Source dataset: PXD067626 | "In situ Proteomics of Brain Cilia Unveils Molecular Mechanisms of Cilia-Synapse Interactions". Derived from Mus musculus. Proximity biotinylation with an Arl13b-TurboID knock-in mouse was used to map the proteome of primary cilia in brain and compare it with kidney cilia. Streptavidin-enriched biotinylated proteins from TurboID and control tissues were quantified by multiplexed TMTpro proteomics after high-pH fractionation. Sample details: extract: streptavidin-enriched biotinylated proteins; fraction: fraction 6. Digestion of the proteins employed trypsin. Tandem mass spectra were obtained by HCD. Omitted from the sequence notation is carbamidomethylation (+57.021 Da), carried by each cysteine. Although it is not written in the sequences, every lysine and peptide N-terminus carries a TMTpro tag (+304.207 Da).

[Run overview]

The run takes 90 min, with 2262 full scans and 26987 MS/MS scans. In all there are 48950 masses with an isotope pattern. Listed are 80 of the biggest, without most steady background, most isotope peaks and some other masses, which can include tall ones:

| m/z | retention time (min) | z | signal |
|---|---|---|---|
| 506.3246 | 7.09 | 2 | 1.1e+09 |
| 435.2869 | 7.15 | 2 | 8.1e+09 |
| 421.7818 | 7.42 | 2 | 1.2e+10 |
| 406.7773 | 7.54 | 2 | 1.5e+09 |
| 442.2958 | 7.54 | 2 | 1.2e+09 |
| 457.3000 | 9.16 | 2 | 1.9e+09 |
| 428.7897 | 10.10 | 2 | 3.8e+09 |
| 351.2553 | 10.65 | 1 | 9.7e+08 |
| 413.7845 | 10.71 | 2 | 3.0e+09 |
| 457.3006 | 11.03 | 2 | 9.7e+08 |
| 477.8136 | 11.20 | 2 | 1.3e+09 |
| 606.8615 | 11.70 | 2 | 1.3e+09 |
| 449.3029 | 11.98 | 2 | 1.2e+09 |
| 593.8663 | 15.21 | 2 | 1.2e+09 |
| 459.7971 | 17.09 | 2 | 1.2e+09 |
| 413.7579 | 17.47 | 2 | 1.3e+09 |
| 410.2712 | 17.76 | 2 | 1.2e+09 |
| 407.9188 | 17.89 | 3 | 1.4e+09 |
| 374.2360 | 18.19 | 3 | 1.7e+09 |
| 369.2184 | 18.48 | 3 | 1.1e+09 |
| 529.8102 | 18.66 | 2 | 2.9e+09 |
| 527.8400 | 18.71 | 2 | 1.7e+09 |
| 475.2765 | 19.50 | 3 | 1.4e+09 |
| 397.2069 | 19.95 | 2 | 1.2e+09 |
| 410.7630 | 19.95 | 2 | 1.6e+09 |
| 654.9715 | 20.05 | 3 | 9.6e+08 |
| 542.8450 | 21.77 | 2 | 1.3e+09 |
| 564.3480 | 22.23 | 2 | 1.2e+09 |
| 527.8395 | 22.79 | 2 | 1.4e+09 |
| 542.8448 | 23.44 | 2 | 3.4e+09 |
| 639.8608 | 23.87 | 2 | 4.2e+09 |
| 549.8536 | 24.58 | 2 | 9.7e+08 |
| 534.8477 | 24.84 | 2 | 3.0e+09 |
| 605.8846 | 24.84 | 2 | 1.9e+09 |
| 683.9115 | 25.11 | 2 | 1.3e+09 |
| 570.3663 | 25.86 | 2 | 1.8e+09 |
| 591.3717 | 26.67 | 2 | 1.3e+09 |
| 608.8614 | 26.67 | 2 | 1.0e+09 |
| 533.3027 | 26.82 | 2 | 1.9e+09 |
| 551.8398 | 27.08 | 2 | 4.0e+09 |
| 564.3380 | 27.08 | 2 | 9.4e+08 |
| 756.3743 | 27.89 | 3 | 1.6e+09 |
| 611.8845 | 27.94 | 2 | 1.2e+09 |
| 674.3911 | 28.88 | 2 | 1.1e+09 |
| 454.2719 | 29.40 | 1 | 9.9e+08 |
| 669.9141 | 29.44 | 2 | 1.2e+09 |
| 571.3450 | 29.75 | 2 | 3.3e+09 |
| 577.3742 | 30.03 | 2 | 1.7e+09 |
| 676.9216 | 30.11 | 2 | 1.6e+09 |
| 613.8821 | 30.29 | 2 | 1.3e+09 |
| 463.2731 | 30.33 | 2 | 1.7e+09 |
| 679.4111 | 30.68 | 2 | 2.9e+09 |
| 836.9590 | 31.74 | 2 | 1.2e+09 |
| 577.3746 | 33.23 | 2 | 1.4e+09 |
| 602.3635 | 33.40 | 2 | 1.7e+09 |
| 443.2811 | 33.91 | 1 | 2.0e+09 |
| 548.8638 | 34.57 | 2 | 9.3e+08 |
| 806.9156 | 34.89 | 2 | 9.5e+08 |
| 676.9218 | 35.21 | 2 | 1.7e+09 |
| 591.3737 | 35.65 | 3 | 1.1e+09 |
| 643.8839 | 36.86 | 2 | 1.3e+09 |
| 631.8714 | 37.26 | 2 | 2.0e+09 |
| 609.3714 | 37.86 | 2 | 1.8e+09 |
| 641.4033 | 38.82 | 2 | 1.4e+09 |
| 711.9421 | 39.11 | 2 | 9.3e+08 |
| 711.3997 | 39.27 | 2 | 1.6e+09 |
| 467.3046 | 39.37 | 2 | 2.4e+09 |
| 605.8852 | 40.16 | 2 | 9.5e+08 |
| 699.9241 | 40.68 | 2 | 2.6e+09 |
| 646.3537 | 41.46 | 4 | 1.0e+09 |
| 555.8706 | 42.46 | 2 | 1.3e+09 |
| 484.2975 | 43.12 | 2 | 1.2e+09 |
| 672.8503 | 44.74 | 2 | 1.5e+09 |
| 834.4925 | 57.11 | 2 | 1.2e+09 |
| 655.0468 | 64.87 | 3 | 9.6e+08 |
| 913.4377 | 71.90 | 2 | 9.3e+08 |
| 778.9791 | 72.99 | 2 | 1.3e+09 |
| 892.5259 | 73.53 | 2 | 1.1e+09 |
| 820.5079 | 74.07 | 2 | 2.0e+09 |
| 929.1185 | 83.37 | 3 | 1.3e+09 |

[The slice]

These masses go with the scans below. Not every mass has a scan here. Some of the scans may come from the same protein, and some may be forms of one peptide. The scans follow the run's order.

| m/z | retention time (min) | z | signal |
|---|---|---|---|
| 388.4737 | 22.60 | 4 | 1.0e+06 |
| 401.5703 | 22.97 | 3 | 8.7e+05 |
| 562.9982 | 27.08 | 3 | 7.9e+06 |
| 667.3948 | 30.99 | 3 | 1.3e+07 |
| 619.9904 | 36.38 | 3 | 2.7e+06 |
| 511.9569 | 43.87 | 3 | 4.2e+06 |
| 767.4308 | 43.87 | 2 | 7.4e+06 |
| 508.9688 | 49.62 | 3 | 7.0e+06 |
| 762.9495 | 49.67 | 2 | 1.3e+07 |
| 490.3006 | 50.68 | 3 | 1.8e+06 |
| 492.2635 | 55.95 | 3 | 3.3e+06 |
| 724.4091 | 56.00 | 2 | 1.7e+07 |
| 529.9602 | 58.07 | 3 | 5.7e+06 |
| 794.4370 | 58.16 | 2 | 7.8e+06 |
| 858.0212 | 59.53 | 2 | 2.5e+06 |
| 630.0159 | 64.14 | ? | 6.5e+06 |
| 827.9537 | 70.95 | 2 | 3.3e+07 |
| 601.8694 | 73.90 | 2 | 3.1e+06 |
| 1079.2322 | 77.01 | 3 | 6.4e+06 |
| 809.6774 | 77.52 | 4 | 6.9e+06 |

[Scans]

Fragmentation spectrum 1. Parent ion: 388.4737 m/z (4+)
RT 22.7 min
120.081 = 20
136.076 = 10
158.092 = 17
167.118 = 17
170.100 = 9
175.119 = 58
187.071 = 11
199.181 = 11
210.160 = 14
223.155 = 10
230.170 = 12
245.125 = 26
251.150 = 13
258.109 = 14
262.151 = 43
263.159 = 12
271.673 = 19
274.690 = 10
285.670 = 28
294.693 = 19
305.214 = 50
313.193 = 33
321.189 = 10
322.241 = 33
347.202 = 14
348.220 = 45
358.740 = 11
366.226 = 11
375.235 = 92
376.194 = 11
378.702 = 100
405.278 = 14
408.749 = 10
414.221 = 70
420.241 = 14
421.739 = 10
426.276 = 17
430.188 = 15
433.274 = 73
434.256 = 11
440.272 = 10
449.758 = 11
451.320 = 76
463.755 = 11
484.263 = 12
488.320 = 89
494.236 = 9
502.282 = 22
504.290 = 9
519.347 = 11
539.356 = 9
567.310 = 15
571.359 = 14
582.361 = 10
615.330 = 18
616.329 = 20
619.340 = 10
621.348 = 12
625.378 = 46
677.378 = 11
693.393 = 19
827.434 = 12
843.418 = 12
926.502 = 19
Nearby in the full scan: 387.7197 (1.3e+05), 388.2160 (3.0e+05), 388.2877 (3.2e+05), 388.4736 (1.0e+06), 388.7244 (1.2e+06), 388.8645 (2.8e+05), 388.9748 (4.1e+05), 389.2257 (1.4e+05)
Match: QHADAVHLISR - secure, 99%
From: Disintegrin and metalloproteinase domain-containing protein 23 (Adam23, Q9R1V7)
Peaks accounted for: y1-NH3 158.09, y1 175.12, internal-AD 187.07, internal-HL-CO 223.16, y2-NH3 245.13, internal-HL 251.15, internal-ADA 258.11, y2 262.15, b2^2+ 285.67, intact tag 305.21, y5^2+ 313.19, b3^2+ 321.19, y3 375.24, b4^2+ 378.70, a1 405.28, b5^2+ 414.22, b1 433.27, b6^2+ 463.76, y4 488.32, y5 625.38, b5 827.43, b6 926.50

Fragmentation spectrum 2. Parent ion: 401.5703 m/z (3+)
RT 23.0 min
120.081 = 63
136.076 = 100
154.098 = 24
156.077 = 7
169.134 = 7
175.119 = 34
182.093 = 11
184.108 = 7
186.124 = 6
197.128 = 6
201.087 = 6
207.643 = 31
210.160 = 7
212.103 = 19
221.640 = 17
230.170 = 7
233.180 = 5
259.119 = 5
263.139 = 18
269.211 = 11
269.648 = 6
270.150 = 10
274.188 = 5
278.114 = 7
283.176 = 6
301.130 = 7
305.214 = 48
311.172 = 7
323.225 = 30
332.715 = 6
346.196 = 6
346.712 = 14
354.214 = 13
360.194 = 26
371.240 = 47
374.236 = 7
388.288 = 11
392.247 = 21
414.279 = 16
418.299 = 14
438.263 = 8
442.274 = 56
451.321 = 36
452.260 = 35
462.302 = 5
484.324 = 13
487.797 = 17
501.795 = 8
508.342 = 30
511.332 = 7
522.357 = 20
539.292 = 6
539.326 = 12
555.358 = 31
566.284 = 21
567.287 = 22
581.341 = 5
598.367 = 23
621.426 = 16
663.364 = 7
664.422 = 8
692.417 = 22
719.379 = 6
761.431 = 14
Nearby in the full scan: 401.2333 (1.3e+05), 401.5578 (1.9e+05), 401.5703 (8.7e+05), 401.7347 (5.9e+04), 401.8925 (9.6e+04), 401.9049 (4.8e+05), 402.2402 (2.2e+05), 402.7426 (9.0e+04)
Match: HYNIPVR - secure, 99%
From: Ubiquitin thioesterase otulin (Otulin, Q3UCV8)
Peaks accounted for: imm. Y 136.08, y1 175.12, y3^2+ 186.12, b1^2+ 221.64, y2 274.19, intact tag 305.21, y3-NH3 354.21, b3^2+ 360.19, y3 371.24, a1 414.28, b1 442.27, y4 484.32, y5-NH3 581.34, y5 598.37, b3 719.38, y6 761.43

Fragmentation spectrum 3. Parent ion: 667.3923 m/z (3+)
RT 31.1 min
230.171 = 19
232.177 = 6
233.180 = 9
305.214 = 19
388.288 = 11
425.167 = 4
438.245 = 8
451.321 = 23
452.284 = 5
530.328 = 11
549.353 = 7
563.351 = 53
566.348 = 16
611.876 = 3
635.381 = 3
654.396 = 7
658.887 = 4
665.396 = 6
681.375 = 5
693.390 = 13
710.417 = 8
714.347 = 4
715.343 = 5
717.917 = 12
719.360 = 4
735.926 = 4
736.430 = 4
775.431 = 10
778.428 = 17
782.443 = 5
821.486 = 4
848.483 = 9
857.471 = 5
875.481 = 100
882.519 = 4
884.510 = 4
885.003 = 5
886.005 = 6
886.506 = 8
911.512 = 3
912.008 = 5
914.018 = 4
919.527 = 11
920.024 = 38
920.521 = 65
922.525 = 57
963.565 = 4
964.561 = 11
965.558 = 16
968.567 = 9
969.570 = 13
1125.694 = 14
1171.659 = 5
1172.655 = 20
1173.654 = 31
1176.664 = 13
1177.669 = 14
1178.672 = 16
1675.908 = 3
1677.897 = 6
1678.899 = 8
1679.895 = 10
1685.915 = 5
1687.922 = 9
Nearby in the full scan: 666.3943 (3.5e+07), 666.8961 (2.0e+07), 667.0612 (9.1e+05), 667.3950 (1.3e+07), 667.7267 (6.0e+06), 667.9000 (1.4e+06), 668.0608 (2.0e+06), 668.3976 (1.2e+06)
Match: PQYKPPDDK - secure, 99%
From: Microtubule-associated protein 6 (Map6, Q7TSJ2)
Peaks accounted for: intact tag 305.21, internal-PPDD 425.17, y5^2+ 438.25, y1 451.32, b2 530.33, b4^2+ 563.35, y2 566.35, b5^2+ 611.88, y6^2+ 654.40, a3 665.40, y3 681.38, b3 693.39, b7^2+ 717.92, y7^2+ 735.93, y7^2+ iso1 736.43, b8^2+ 775.43, y4 778.43, internal-QYKP 821.49, y5-H2O 857.47, y5 875.48, b4 1125.69

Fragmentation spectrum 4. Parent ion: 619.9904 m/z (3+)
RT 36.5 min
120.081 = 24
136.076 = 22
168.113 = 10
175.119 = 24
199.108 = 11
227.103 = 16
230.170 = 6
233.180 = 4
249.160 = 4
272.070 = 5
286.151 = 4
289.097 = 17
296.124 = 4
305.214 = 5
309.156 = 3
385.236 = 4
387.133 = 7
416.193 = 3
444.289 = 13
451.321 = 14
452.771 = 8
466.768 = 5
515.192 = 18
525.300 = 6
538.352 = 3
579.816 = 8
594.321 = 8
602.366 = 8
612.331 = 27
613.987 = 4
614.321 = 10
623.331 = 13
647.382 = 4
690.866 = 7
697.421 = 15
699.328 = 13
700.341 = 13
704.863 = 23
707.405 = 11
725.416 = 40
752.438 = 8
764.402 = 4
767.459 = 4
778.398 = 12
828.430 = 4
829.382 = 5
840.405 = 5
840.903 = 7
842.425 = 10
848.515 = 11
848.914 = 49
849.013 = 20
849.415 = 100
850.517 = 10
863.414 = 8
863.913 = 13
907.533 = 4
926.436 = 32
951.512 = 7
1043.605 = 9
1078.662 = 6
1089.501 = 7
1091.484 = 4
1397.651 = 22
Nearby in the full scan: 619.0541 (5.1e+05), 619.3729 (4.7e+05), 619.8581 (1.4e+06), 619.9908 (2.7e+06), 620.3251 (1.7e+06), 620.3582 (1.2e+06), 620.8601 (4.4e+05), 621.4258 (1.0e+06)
Match: RPPNYPESYFQR - secure, 99%
From: WASH complex subunit 5 (Washc5, Q8C2E7)
Peaks accounted for: imm. F 120.08, imm. Y 136.08, y1 175.12, y2-NH3 286.15, intact tag 305.21, internal-PPN 309.16, b4^2+ 385.24, b5^2+ 466.77, b7^2+ 579.82, prec-H2O^3+ 613.99, prec-NH3^3+ 614.32, b8^2+ 623.33, y11^2+ 699.33, y5 700.34, b9^2+ 704.86, b4-NH3 752.44, b10^2+ 778.40, y6 829.38, b11^2+ 842.43, y7 926.44, y8 1089.50, y11 1397.65

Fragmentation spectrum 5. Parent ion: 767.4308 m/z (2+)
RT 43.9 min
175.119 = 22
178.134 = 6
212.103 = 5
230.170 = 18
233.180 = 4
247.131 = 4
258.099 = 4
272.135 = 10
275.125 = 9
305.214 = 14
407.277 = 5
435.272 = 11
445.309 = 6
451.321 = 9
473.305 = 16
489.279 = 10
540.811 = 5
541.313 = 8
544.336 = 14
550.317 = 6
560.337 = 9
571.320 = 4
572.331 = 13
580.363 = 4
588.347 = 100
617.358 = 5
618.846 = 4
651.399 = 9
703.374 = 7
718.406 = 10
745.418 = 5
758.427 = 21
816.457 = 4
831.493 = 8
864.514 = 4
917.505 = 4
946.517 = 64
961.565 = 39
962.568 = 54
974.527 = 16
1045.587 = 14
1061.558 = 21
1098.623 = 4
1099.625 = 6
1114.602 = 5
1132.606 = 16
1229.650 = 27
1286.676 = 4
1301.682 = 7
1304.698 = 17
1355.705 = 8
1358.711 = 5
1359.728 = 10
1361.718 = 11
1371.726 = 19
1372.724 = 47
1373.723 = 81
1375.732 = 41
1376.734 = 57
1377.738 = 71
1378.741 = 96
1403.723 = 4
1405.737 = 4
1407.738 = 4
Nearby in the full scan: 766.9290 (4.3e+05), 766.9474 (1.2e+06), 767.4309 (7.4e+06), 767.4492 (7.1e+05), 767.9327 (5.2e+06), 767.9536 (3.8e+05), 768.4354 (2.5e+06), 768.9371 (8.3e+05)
Match: PASGTLDVSLNR - secure, 99%
From: COP9 signalosome complex subunit 8 (Cops8, Q8VBV7)
Peaks accounted for: y1 175.12, y2-NH3 272.14, intact tag 305.21, a2 445.31, b2 473.31, y4 489.28, b3 560.34, y5-NH3 571.32, y5 588.35, b4 617.36, y6 703.37, b5 718.41, prec-H2O^2+ 758.43, y7 816.46, b6 831.49, y8 917.51, b7 946.52, y9 974.53, b8 1045.59, y10 1061.56, b9-H2O 1114.60

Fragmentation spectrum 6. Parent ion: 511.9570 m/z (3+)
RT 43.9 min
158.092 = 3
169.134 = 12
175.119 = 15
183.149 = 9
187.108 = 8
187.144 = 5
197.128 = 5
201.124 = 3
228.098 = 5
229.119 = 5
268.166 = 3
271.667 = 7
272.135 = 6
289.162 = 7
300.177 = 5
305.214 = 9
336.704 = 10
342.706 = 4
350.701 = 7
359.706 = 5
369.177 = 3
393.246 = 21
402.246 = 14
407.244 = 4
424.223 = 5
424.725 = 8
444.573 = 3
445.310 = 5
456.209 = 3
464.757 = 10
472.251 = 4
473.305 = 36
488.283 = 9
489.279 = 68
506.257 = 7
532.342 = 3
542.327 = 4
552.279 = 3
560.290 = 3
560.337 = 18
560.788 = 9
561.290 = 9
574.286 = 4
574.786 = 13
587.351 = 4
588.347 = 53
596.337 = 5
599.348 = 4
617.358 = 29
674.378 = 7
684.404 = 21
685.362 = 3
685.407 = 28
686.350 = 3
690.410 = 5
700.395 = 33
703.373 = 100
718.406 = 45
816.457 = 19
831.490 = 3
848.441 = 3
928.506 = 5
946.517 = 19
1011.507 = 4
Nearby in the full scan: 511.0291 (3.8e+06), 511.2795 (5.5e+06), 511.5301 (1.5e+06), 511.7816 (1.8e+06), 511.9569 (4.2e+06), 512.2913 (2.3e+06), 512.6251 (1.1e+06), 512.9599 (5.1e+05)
The same neutral mass as scan 5, at another charge and at about the same time. The peaks in common include that scan's b5, b6, b7, y1, y4, y5, y6 and y7.
Match: PASGTLDVSLNR - secure, 99%
From: COP9 signalosome complex subunit 8 (Cops8, Q8VBV7)
Peaks accounted for: y1-NH3 158.09, y1 175.12, internal-VS 187.11, internal-SL 201.12, internal-LD 229.12, y2-NH3 272.14, y2 289.16, intact tag 305.21, y3 402.25, a2 445.31, y4-NH3 472.25, b2 473.31, y4 489.28, a3 532.34, b3-H2O 542.33, b3 560.34, y5 588.35, b4-H2O 599.35, b4 617.36, y6-H2O 685.36, y6-NH3 686.35, a5 690.41, b5-H2O 700.40, y6 703.37, b5 718.41, y7 816.46, b6 831.49, b7-H2O 928.51, b7 946.52

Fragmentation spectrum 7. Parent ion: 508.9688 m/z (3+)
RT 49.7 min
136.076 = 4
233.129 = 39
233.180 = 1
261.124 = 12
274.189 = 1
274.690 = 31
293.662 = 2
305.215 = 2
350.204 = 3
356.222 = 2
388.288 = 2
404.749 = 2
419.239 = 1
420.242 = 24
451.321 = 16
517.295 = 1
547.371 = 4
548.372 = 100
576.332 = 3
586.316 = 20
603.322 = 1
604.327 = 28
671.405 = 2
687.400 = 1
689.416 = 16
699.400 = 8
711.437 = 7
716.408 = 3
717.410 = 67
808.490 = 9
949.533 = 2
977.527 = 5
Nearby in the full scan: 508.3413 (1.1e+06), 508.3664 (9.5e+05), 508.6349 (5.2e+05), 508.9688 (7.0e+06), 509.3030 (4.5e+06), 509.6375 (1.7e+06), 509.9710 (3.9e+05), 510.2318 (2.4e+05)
Match: DPSLPYPK - secure, 99%
From: WASH complex subunit 5 (Washc5, Q8C2E7)
Peaks accounted for: imm. Y 136.08, internal-PY-CO 233.13, internal-PY 261.12, y2^2+ 274.69, intact tag 305.22, y3^2+ 356.22, y4^2+ 404.75, b1 420.24, y1 451.32, b2 517.30, y2 548.37, a3 576.33, b3-H2O 586.32, b3 604.33, a4 689.42, b4-H2O 699.40, y3 711.44, b4 717.41, y4 808.49, a6 949.53, b6 977.53

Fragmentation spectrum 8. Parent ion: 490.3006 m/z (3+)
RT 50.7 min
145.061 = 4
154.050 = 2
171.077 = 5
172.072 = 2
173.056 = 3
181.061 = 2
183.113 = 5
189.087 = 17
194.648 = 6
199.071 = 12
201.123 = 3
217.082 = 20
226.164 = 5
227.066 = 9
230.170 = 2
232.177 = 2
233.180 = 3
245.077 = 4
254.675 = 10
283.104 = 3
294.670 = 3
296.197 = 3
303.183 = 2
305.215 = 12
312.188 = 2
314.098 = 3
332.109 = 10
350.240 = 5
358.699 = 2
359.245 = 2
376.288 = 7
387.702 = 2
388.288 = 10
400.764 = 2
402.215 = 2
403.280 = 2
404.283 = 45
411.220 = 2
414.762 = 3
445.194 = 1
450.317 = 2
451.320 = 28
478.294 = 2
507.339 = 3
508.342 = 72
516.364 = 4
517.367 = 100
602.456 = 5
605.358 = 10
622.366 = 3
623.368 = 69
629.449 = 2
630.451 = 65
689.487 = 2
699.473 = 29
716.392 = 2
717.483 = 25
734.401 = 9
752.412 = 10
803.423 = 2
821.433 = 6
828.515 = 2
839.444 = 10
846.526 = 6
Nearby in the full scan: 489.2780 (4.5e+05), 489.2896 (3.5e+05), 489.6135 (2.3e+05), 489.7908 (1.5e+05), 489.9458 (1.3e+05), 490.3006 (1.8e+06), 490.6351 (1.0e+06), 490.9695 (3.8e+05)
Match: VLLSEDGK - secure, 99%
From: WASH complex subunit 5 (Washc5, Q8C2E7)
Peaks accounted for: internal-DG-CO 145.06, internal-DG 173.06, internal-LS-H2O 183.11, internal-SE-CO 189.09, internal-SE-H2O 199.07, internal-LS 201.12, internal-SE 217.08, y1^2+ 226.16, internal-ED-H2O 227.07, internal-ED 245.08, y2^2+ 254.68, y3-H2O^2+ 303.18, intact tag 305.22, y3^2+ 312.19, internal-SED-H2O 314.10, internal-SED 332.11, a1 376.29, b1 404.28, y5-H2O^2+ 411.22, internal-LSED 445.19, y1 451.32, y2 508.34, b2 517.37, a3 602.46, y3-H2O 605.36, y3 623.37, b3 630.45, a4 689.49, b4-H2O 699.47, b4 717.48, y4-H2O 734.40, y4 752.41, y5-H2O 821.43, b5-H2O 828.52, y5 839.44, b5 846.53

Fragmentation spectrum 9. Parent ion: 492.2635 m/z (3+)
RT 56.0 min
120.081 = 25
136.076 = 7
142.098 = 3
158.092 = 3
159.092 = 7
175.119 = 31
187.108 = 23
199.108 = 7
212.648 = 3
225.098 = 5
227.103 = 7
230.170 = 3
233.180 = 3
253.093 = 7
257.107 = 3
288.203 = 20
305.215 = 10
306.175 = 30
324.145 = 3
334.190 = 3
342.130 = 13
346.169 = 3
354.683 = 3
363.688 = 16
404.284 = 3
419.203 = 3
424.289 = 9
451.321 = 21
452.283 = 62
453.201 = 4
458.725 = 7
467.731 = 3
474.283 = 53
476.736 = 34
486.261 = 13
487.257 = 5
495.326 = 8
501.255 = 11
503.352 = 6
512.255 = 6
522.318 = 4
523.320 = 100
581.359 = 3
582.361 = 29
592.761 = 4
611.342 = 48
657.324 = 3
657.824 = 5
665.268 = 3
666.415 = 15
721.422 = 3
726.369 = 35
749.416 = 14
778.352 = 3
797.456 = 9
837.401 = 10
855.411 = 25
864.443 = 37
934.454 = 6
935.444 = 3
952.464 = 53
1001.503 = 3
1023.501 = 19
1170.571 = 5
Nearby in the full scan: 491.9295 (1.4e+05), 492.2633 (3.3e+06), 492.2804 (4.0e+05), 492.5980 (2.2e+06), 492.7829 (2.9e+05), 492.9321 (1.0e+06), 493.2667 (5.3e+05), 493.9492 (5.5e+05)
Match: FAPEDHWLR - secure, 99%
From: Ubiquitin-protein ligase E3B (Ube3b, Q9ES34)
Peaks accounted for: imm. F 120.08, y1-NH3 158.09, imm. W 159.09, y1 175.12, internal-PE-CO 199.11, internal-DH-CO 225.10, internal-PE 227.10, internal-DH 253.09, y2 288.20, intact tag 305.22, y4^2+ 306.18, internal-HW 324.15, internal-PED 342.13, y5-H2O^2+ 354.68, y5^2+ 363.69, y6-H2O^2+ 419.20, a1 424.29, b1 452.28, y7-H2O^2+ 467.73, y3 474.28, y7^2+ 476.74, prec-H2O^3+ 486.26, a2 495.33, b6^2+ 501.26, y8^2+ 512.26, b2 523.32, y4 611.34, internal-PEDHW 665.27, a4 721.42, y5 726.37, b4 749.42, internal-PEDHWL 778.35, y6-H2O 837.40, y6 855.41, b5 864.44, y7-H2O 934.45, y7-NH3 935.44, y7 952.46, b6 1001.50, y8 1023.50

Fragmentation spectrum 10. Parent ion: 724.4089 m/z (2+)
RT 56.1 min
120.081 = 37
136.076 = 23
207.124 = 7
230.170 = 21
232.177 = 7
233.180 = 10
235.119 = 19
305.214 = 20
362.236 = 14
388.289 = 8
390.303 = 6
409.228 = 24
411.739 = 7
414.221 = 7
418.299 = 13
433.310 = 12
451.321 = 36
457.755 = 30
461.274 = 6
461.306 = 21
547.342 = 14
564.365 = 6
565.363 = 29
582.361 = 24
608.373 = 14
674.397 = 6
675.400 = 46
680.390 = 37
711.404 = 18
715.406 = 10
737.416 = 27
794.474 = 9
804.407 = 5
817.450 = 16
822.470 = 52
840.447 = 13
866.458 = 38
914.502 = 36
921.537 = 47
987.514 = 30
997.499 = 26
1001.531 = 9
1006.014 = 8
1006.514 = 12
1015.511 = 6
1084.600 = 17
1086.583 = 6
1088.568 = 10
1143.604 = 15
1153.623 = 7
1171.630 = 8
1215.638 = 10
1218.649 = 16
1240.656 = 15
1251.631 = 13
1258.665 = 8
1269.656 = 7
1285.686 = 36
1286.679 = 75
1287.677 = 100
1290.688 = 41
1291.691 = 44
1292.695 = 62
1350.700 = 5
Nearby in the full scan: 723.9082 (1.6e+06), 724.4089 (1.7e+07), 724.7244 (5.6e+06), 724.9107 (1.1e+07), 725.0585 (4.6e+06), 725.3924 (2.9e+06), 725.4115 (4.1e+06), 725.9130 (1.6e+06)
Match: GVFEEMK - secure, 99%
From: Disintegrin and metalloproteinase domain-containing protein 23 (Adam23, Q9R1V7)
Peaks accounted for: imm. F 120.08, intact tag 305.21, b1 362.24, a2 433.31, y1 451.32, b2 461.31, y2 582.36, b3 608.37, y3 711.40, prec-H2O^2+ 715.41, b4 737.42, y4 840.45, b5 866.46, y5 987.51, b6 997.50, y6 1086.58

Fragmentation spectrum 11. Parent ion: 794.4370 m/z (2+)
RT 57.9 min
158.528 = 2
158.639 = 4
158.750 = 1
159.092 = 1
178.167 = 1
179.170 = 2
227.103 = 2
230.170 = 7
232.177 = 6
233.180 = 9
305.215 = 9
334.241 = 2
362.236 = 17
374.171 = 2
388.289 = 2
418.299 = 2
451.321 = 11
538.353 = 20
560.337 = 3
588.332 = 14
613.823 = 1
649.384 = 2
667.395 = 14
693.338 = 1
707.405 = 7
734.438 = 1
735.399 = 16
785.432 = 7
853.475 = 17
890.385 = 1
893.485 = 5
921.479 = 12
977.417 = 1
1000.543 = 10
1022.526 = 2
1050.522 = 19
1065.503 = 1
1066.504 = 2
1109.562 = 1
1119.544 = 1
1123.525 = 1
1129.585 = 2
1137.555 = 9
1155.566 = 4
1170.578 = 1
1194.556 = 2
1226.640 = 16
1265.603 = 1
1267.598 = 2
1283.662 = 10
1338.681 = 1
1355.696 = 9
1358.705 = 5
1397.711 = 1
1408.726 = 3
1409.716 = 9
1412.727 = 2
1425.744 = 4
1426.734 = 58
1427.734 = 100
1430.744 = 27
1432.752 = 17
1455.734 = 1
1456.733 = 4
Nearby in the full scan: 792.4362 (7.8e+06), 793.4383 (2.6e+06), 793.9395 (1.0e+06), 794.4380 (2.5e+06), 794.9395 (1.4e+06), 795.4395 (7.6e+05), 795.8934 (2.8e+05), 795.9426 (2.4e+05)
Match: GPEFWESK - secure, 99%
From: WASH complex subunit 5 (Washc5, Q8C2E7)
Peaks accounted for: imm. W 159.09, intact tag 305.22, a1 334.24, b1 362.24, internal-PEF 374.17, y1 451.32, y2 538.35, a3 560.34, b3 588.33, y7^2+ 613.82, y3-H2O 649.38, y3 667.40, a4 707.41, b4 735.40, prec-H2O^2+ 785.43, y4 853.48, a5 893.49, b5 921.48, y5 1000.54, a6 1022.53, b6 1050.52, a7 1109.56, b7-H2O 1119.54, y6 1129.59, b7 1137.56, y7 1226.64

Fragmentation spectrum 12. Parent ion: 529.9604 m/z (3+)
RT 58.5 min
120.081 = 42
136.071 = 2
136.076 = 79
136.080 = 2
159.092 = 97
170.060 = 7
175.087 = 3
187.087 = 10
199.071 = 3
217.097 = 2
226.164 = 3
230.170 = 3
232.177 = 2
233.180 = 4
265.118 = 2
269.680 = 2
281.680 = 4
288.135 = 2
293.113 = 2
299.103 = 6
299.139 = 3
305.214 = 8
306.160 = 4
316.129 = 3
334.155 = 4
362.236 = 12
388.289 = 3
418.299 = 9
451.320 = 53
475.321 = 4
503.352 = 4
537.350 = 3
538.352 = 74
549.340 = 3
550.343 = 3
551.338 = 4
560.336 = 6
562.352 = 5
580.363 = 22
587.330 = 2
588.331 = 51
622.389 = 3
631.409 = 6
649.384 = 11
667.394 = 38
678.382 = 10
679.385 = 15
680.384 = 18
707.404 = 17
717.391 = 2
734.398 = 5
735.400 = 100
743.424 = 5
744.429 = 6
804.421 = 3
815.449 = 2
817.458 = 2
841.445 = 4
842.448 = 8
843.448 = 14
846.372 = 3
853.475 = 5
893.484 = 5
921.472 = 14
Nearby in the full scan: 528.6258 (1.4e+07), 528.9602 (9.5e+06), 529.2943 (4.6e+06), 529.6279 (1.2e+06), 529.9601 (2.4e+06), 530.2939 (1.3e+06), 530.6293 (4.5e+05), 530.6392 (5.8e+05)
Same neutral mass as scan 11, in a different charge state. The peaks in common include scan 11's b1, b3, b4, b5, y1, y2, y3 and y4.
Match: GPEFWESK - secure, 99%
From: WASH complex subunit 5 (Washc5, Q8C2E7)
Peaks accounted for: imm. F 120.08, imm. W 159.09, y1^2+ 226.16, y2^2+ 269.68, internal-WE-CO 288.14, intact tag 305.21, internal-FW-CO 306.16, internal-WE 316.13, internal-FW 334.16, b1 362.24, y1 451.32, y2 538.35, a3 560.34, b3 588.33, y3-H2O 649.38, y3 667.39, a4 707.40, b4-H2O 717.39, b4 735.40, y4 853.48, a5 893.48, b5 921.47

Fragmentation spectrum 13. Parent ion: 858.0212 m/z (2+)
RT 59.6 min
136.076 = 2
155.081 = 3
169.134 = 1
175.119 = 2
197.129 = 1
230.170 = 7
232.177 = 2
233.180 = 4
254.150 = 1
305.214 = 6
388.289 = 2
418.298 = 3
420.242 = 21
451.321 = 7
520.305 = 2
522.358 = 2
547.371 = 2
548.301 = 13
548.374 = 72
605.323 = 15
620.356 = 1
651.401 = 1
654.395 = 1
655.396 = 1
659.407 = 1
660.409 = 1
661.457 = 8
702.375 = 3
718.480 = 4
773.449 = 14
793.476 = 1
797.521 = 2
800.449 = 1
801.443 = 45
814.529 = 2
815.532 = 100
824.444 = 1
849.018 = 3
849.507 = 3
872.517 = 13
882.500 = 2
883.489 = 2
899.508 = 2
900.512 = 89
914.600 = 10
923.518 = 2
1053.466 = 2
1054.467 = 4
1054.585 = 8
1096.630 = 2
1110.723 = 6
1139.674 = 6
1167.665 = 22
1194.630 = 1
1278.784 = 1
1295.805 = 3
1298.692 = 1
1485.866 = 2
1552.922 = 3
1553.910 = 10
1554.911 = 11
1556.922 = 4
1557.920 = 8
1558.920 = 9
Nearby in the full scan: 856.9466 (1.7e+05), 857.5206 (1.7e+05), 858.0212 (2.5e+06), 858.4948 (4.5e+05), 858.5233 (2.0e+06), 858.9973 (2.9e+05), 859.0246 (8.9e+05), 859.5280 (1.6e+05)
Match: DQGPVVPGLPK - secure, 99%
From: Microtubule-associated protein 6 (Map6, Q7TSJ2)
Peaks accounted for: internal-GP 155.08, internal-PV-CO 169.13, internal-PV 197.13, internal-GPV 254.15, intact tag 305.21, b1 420.24, y1 451.32, a2 520.31, b2 548.30, y2 548.37, b3 605.32, y3 661.46, b4 702.38, y4 718.48, a5 773.45, b5 801.44, y5 815.53, prec-H2O^2+ 849.02, prec-NH3^2+ 849.51, a6 872.52, b6-H2O 882.50, b6-NH3 883.49, b6 900.51, y6 914.60, b8 1054.59, y8 1110.72, a9 1139.67, b9 1167.67, y10-NH3 1278.78, y10 1295.81

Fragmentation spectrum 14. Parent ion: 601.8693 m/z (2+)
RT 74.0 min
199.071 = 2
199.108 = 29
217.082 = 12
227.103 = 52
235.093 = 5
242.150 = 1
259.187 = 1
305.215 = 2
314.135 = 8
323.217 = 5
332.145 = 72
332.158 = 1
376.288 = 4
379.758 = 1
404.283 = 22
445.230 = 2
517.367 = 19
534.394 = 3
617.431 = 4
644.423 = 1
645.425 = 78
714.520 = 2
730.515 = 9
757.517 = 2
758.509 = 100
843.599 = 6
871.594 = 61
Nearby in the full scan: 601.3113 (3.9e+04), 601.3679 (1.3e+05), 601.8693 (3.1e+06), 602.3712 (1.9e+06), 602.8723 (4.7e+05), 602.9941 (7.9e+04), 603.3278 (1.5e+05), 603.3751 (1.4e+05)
Match: VLQIIPES - secure, 99%
From: WASH complex subunit 5 (Washc5, Q8C2E7)
Peaks accounted for: internal-PE-CO 199.11, y2-H2O 217.08, internal-PE 227.10, y2 235.09, internal-LQ 242.15, intact tag 305.22, y3-H2O 314.14, y3 332.15, a1 376.29, b1 404.28, y4 445.23, b2 517.37, a3 617.43, b3 645.43, a4 730.52, b4 758.51, a5 843.60, b5 871.59

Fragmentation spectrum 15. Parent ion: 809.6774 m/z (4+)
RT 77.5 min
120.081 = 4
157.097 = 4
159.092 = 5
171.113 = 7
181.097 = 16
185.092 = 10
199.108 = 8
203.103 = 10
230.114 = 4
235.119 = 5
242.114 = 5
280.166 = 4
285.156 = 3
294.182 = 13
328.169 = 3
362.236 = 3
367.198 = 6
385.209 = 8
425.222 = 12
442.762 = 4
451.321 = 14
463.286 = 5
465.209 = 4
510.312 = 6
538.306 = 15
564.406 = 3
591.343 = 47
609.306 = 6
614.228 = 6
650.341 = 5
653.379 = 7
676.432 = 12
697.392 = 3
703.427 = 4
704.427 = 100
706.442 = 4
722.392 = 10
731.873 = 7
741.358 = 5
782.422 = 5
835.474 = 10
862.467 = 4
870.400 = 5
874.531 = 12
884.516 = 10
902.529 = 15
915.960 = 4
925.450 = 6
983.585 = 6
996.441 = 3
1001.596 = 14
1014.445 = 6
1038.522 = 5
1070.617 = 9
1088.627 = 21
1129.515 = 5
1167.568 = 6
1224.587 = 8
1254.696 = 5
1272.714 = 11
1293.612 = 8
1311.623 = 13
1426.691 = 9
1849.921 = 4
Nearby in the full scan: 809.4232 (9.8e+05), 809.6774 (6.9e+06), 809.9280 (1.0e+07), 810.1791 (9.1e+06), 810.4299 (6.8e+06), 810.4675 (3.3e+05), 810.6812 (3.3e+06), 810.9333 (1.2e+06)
Match: GTQLPTVSPSPPVMIPTVPHTEYIEGSP - probable, 90%
From: Microtubule-associated protein 6 (Map6, Q7TSJ2)
Peaks accounted for: internal-PT-CO 171.11, internal-PT-H2O 181.10, y2-H2O 185.09, internal-PT 199.11, y2 203.10, internal-TQ 230.11, internal-PH 235.12, y3-H2O 242.11, internal-PPV 294.18, internal-PVM 328.17, b1 362.24, internal-PTVS 385.21, internal-PPVM 425.22, b2 463.29, internal-PHTE 465.21, internal-PPVMI 538.31, b3 591.34, internal-PSPPVM 609.31, a4 676.43, b4 704.43, internal-PHTEYI 741.36, a6 874.53, b6-H2O 884.52, b6 902.53, b7-H2O 983.59, b7 1001.60, y9-H2O 1014.45, b8-H2O 1070.62, b8 1088.63, y10 1129.52, b10-H2O 1254.70, b10 1272.71, y12-H2O 1311.62, y13 1426.69

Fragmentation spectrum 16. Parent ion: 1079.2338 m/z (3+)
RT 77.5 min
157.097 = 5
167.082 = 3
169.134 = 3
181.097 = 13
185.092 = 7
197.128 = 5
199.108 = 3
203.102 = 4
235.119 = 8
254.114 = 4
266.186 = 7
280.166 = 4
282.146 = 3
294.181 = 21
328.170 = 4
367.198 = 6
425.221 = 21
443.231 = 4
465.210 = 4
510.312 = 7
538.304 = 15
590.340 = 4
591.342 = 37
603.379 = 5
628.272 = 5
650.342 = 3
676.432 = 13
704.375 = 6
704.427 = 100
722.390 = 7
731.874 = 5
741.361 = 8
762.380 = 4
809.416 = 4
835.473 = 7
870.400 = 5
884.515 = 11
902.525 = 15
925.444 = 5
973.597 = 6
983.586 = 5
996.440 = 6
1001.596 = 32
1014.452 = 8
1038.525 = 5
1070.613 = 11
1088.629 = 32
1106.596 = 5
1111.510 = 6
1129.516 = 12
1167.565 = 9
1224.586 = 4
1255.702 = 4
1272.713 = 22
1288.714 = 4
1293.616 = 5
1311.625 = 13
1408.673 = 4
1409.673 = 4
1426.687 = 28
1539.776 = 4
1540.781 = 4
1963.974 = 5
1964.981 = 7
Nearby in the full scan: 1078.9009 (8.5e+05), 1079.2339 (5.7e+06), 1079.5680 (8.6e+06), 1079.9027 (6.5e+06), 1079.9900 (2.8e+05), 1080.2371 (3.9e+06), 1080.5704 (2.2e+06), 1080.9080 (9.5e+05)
The same neutral mass as scan 15, at another charge and at about the same time. The peaks in common include that scan's b4, b6, b7, b8, b10, y2, y10 and y13.
Match: GTQLPTVSPSPPVMIPTVPHTEYIEGSP - probable, 90%
From: Microtubule-associated protein 6 (Map6, Q7TSJ2)
Peaks accounted for: internal-PV-CO 169.13, internal-PT-H2O 181.10, y2-H2O 185.09, internal-PV 197.13, internal-PT 199.11, y2 203.10, internal-PH 235.12, internal-PSP 282.15, internal-PPV 294.18, internal-PVM 328.17, internal-PPVM 425.22, internal-MIPT 443.23, internal-PHTE 465.21, internal-PPVMI 538.30, b3 591.34, internal-PHTEY 628.27, a4 676.43, b4 704.43, internal-PHTEYI 741.36, b6-H2O 884.52, b6 902.53, a7 973.60, b7-H2O 983.59, b7 1001.60, y9-H2O 1014.45, b8-H2O 1070.61, b8 1088.63, y10-H2O 1111.51, y10 1129.52, b10 1272.71, y12-H2O 1311.63, y13-H2O 1408.67, y13-H2O iso1 1409.67, y13 1426.69, y14 1539.78, y14 iso1 1540.78, y18 1963.97, y18 iso1 1964.98

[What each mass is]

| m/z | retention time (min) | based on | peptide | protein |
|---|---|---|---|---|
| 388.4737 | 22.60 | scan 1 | QHADAVHLISR | Adam23 |
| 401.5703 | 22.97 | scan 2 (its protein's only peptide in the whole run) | HYNIPVR | Otulin (rests on one peptide) |
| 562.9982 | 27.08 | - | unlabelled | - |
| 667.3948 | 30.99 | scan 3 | PQYKPPDDK | Map6 |
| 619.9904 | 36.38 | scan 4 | RPPNYPESYFQR | Washc5 |
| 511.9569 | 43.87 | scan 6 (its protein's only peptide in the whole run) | PASGTLDVSLNR | Cops8 (rests on one peptide) |
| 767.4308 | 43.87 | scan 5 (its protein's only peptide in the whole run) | PASGTLDVSLNR | Cops8 (rests on one peptide) |
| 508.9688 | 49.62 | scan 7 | DPSLPYPK | Washc5 |
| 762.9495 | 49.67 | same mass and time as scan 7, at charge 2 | DPSLPYPK | Washc5 |
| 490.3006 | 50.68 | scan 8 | VLLSEDGK | Washc5 |
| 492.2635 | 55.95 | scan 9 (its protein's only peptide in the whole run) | FAPEDHWLR | Ube3b (rests on one peptide) |
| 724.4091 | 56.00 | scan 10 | GVFEEMK | Adam23 |
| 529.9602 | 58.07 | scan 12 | GPEFWESK | Washc5 |
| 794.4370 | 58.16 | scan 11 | GPEFWESK | Washc5 |
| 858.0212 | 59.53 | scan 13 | DQGPVVPGLPK | Map6 |
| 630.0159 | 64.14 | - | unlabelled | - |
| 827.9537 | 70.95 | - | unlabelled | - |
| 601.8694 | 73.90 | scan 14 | VLQIIPES | Washc5 |
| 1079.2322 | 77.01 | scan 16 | GTQLPTVSPSPPVMIPTVPHTEYIEGSP | Map6 |
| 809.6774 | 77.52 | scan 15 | GTQLPTVSPSPPVMIPTVPHTEYIEGSP | Map6 |

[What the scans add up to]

- Scans 1 and 10: 2 peptides of Disintegrin and metalloproteinase domain-containing protein 23 (Adam23, Q9R1V7). These scans cover residues 290-296 and 378-388 of its 829 residues.
- Scans 3, 13, 15 and 16: 3 peptides of Microtubule-associated protein 6 (Map6, Q7TSJ2). These scans cover residues 450-458, 608-618 and 879-906 of its 906 residues.
- Scans 4, 7, 8, 11, 12 and 14: 5 peptides of WASH complex subunit 5 (Washc5, Q8C2E7). These scans cover residues 63-70, 129-136, 203-214, 626-633 and 997-1004 of its 1159 residues.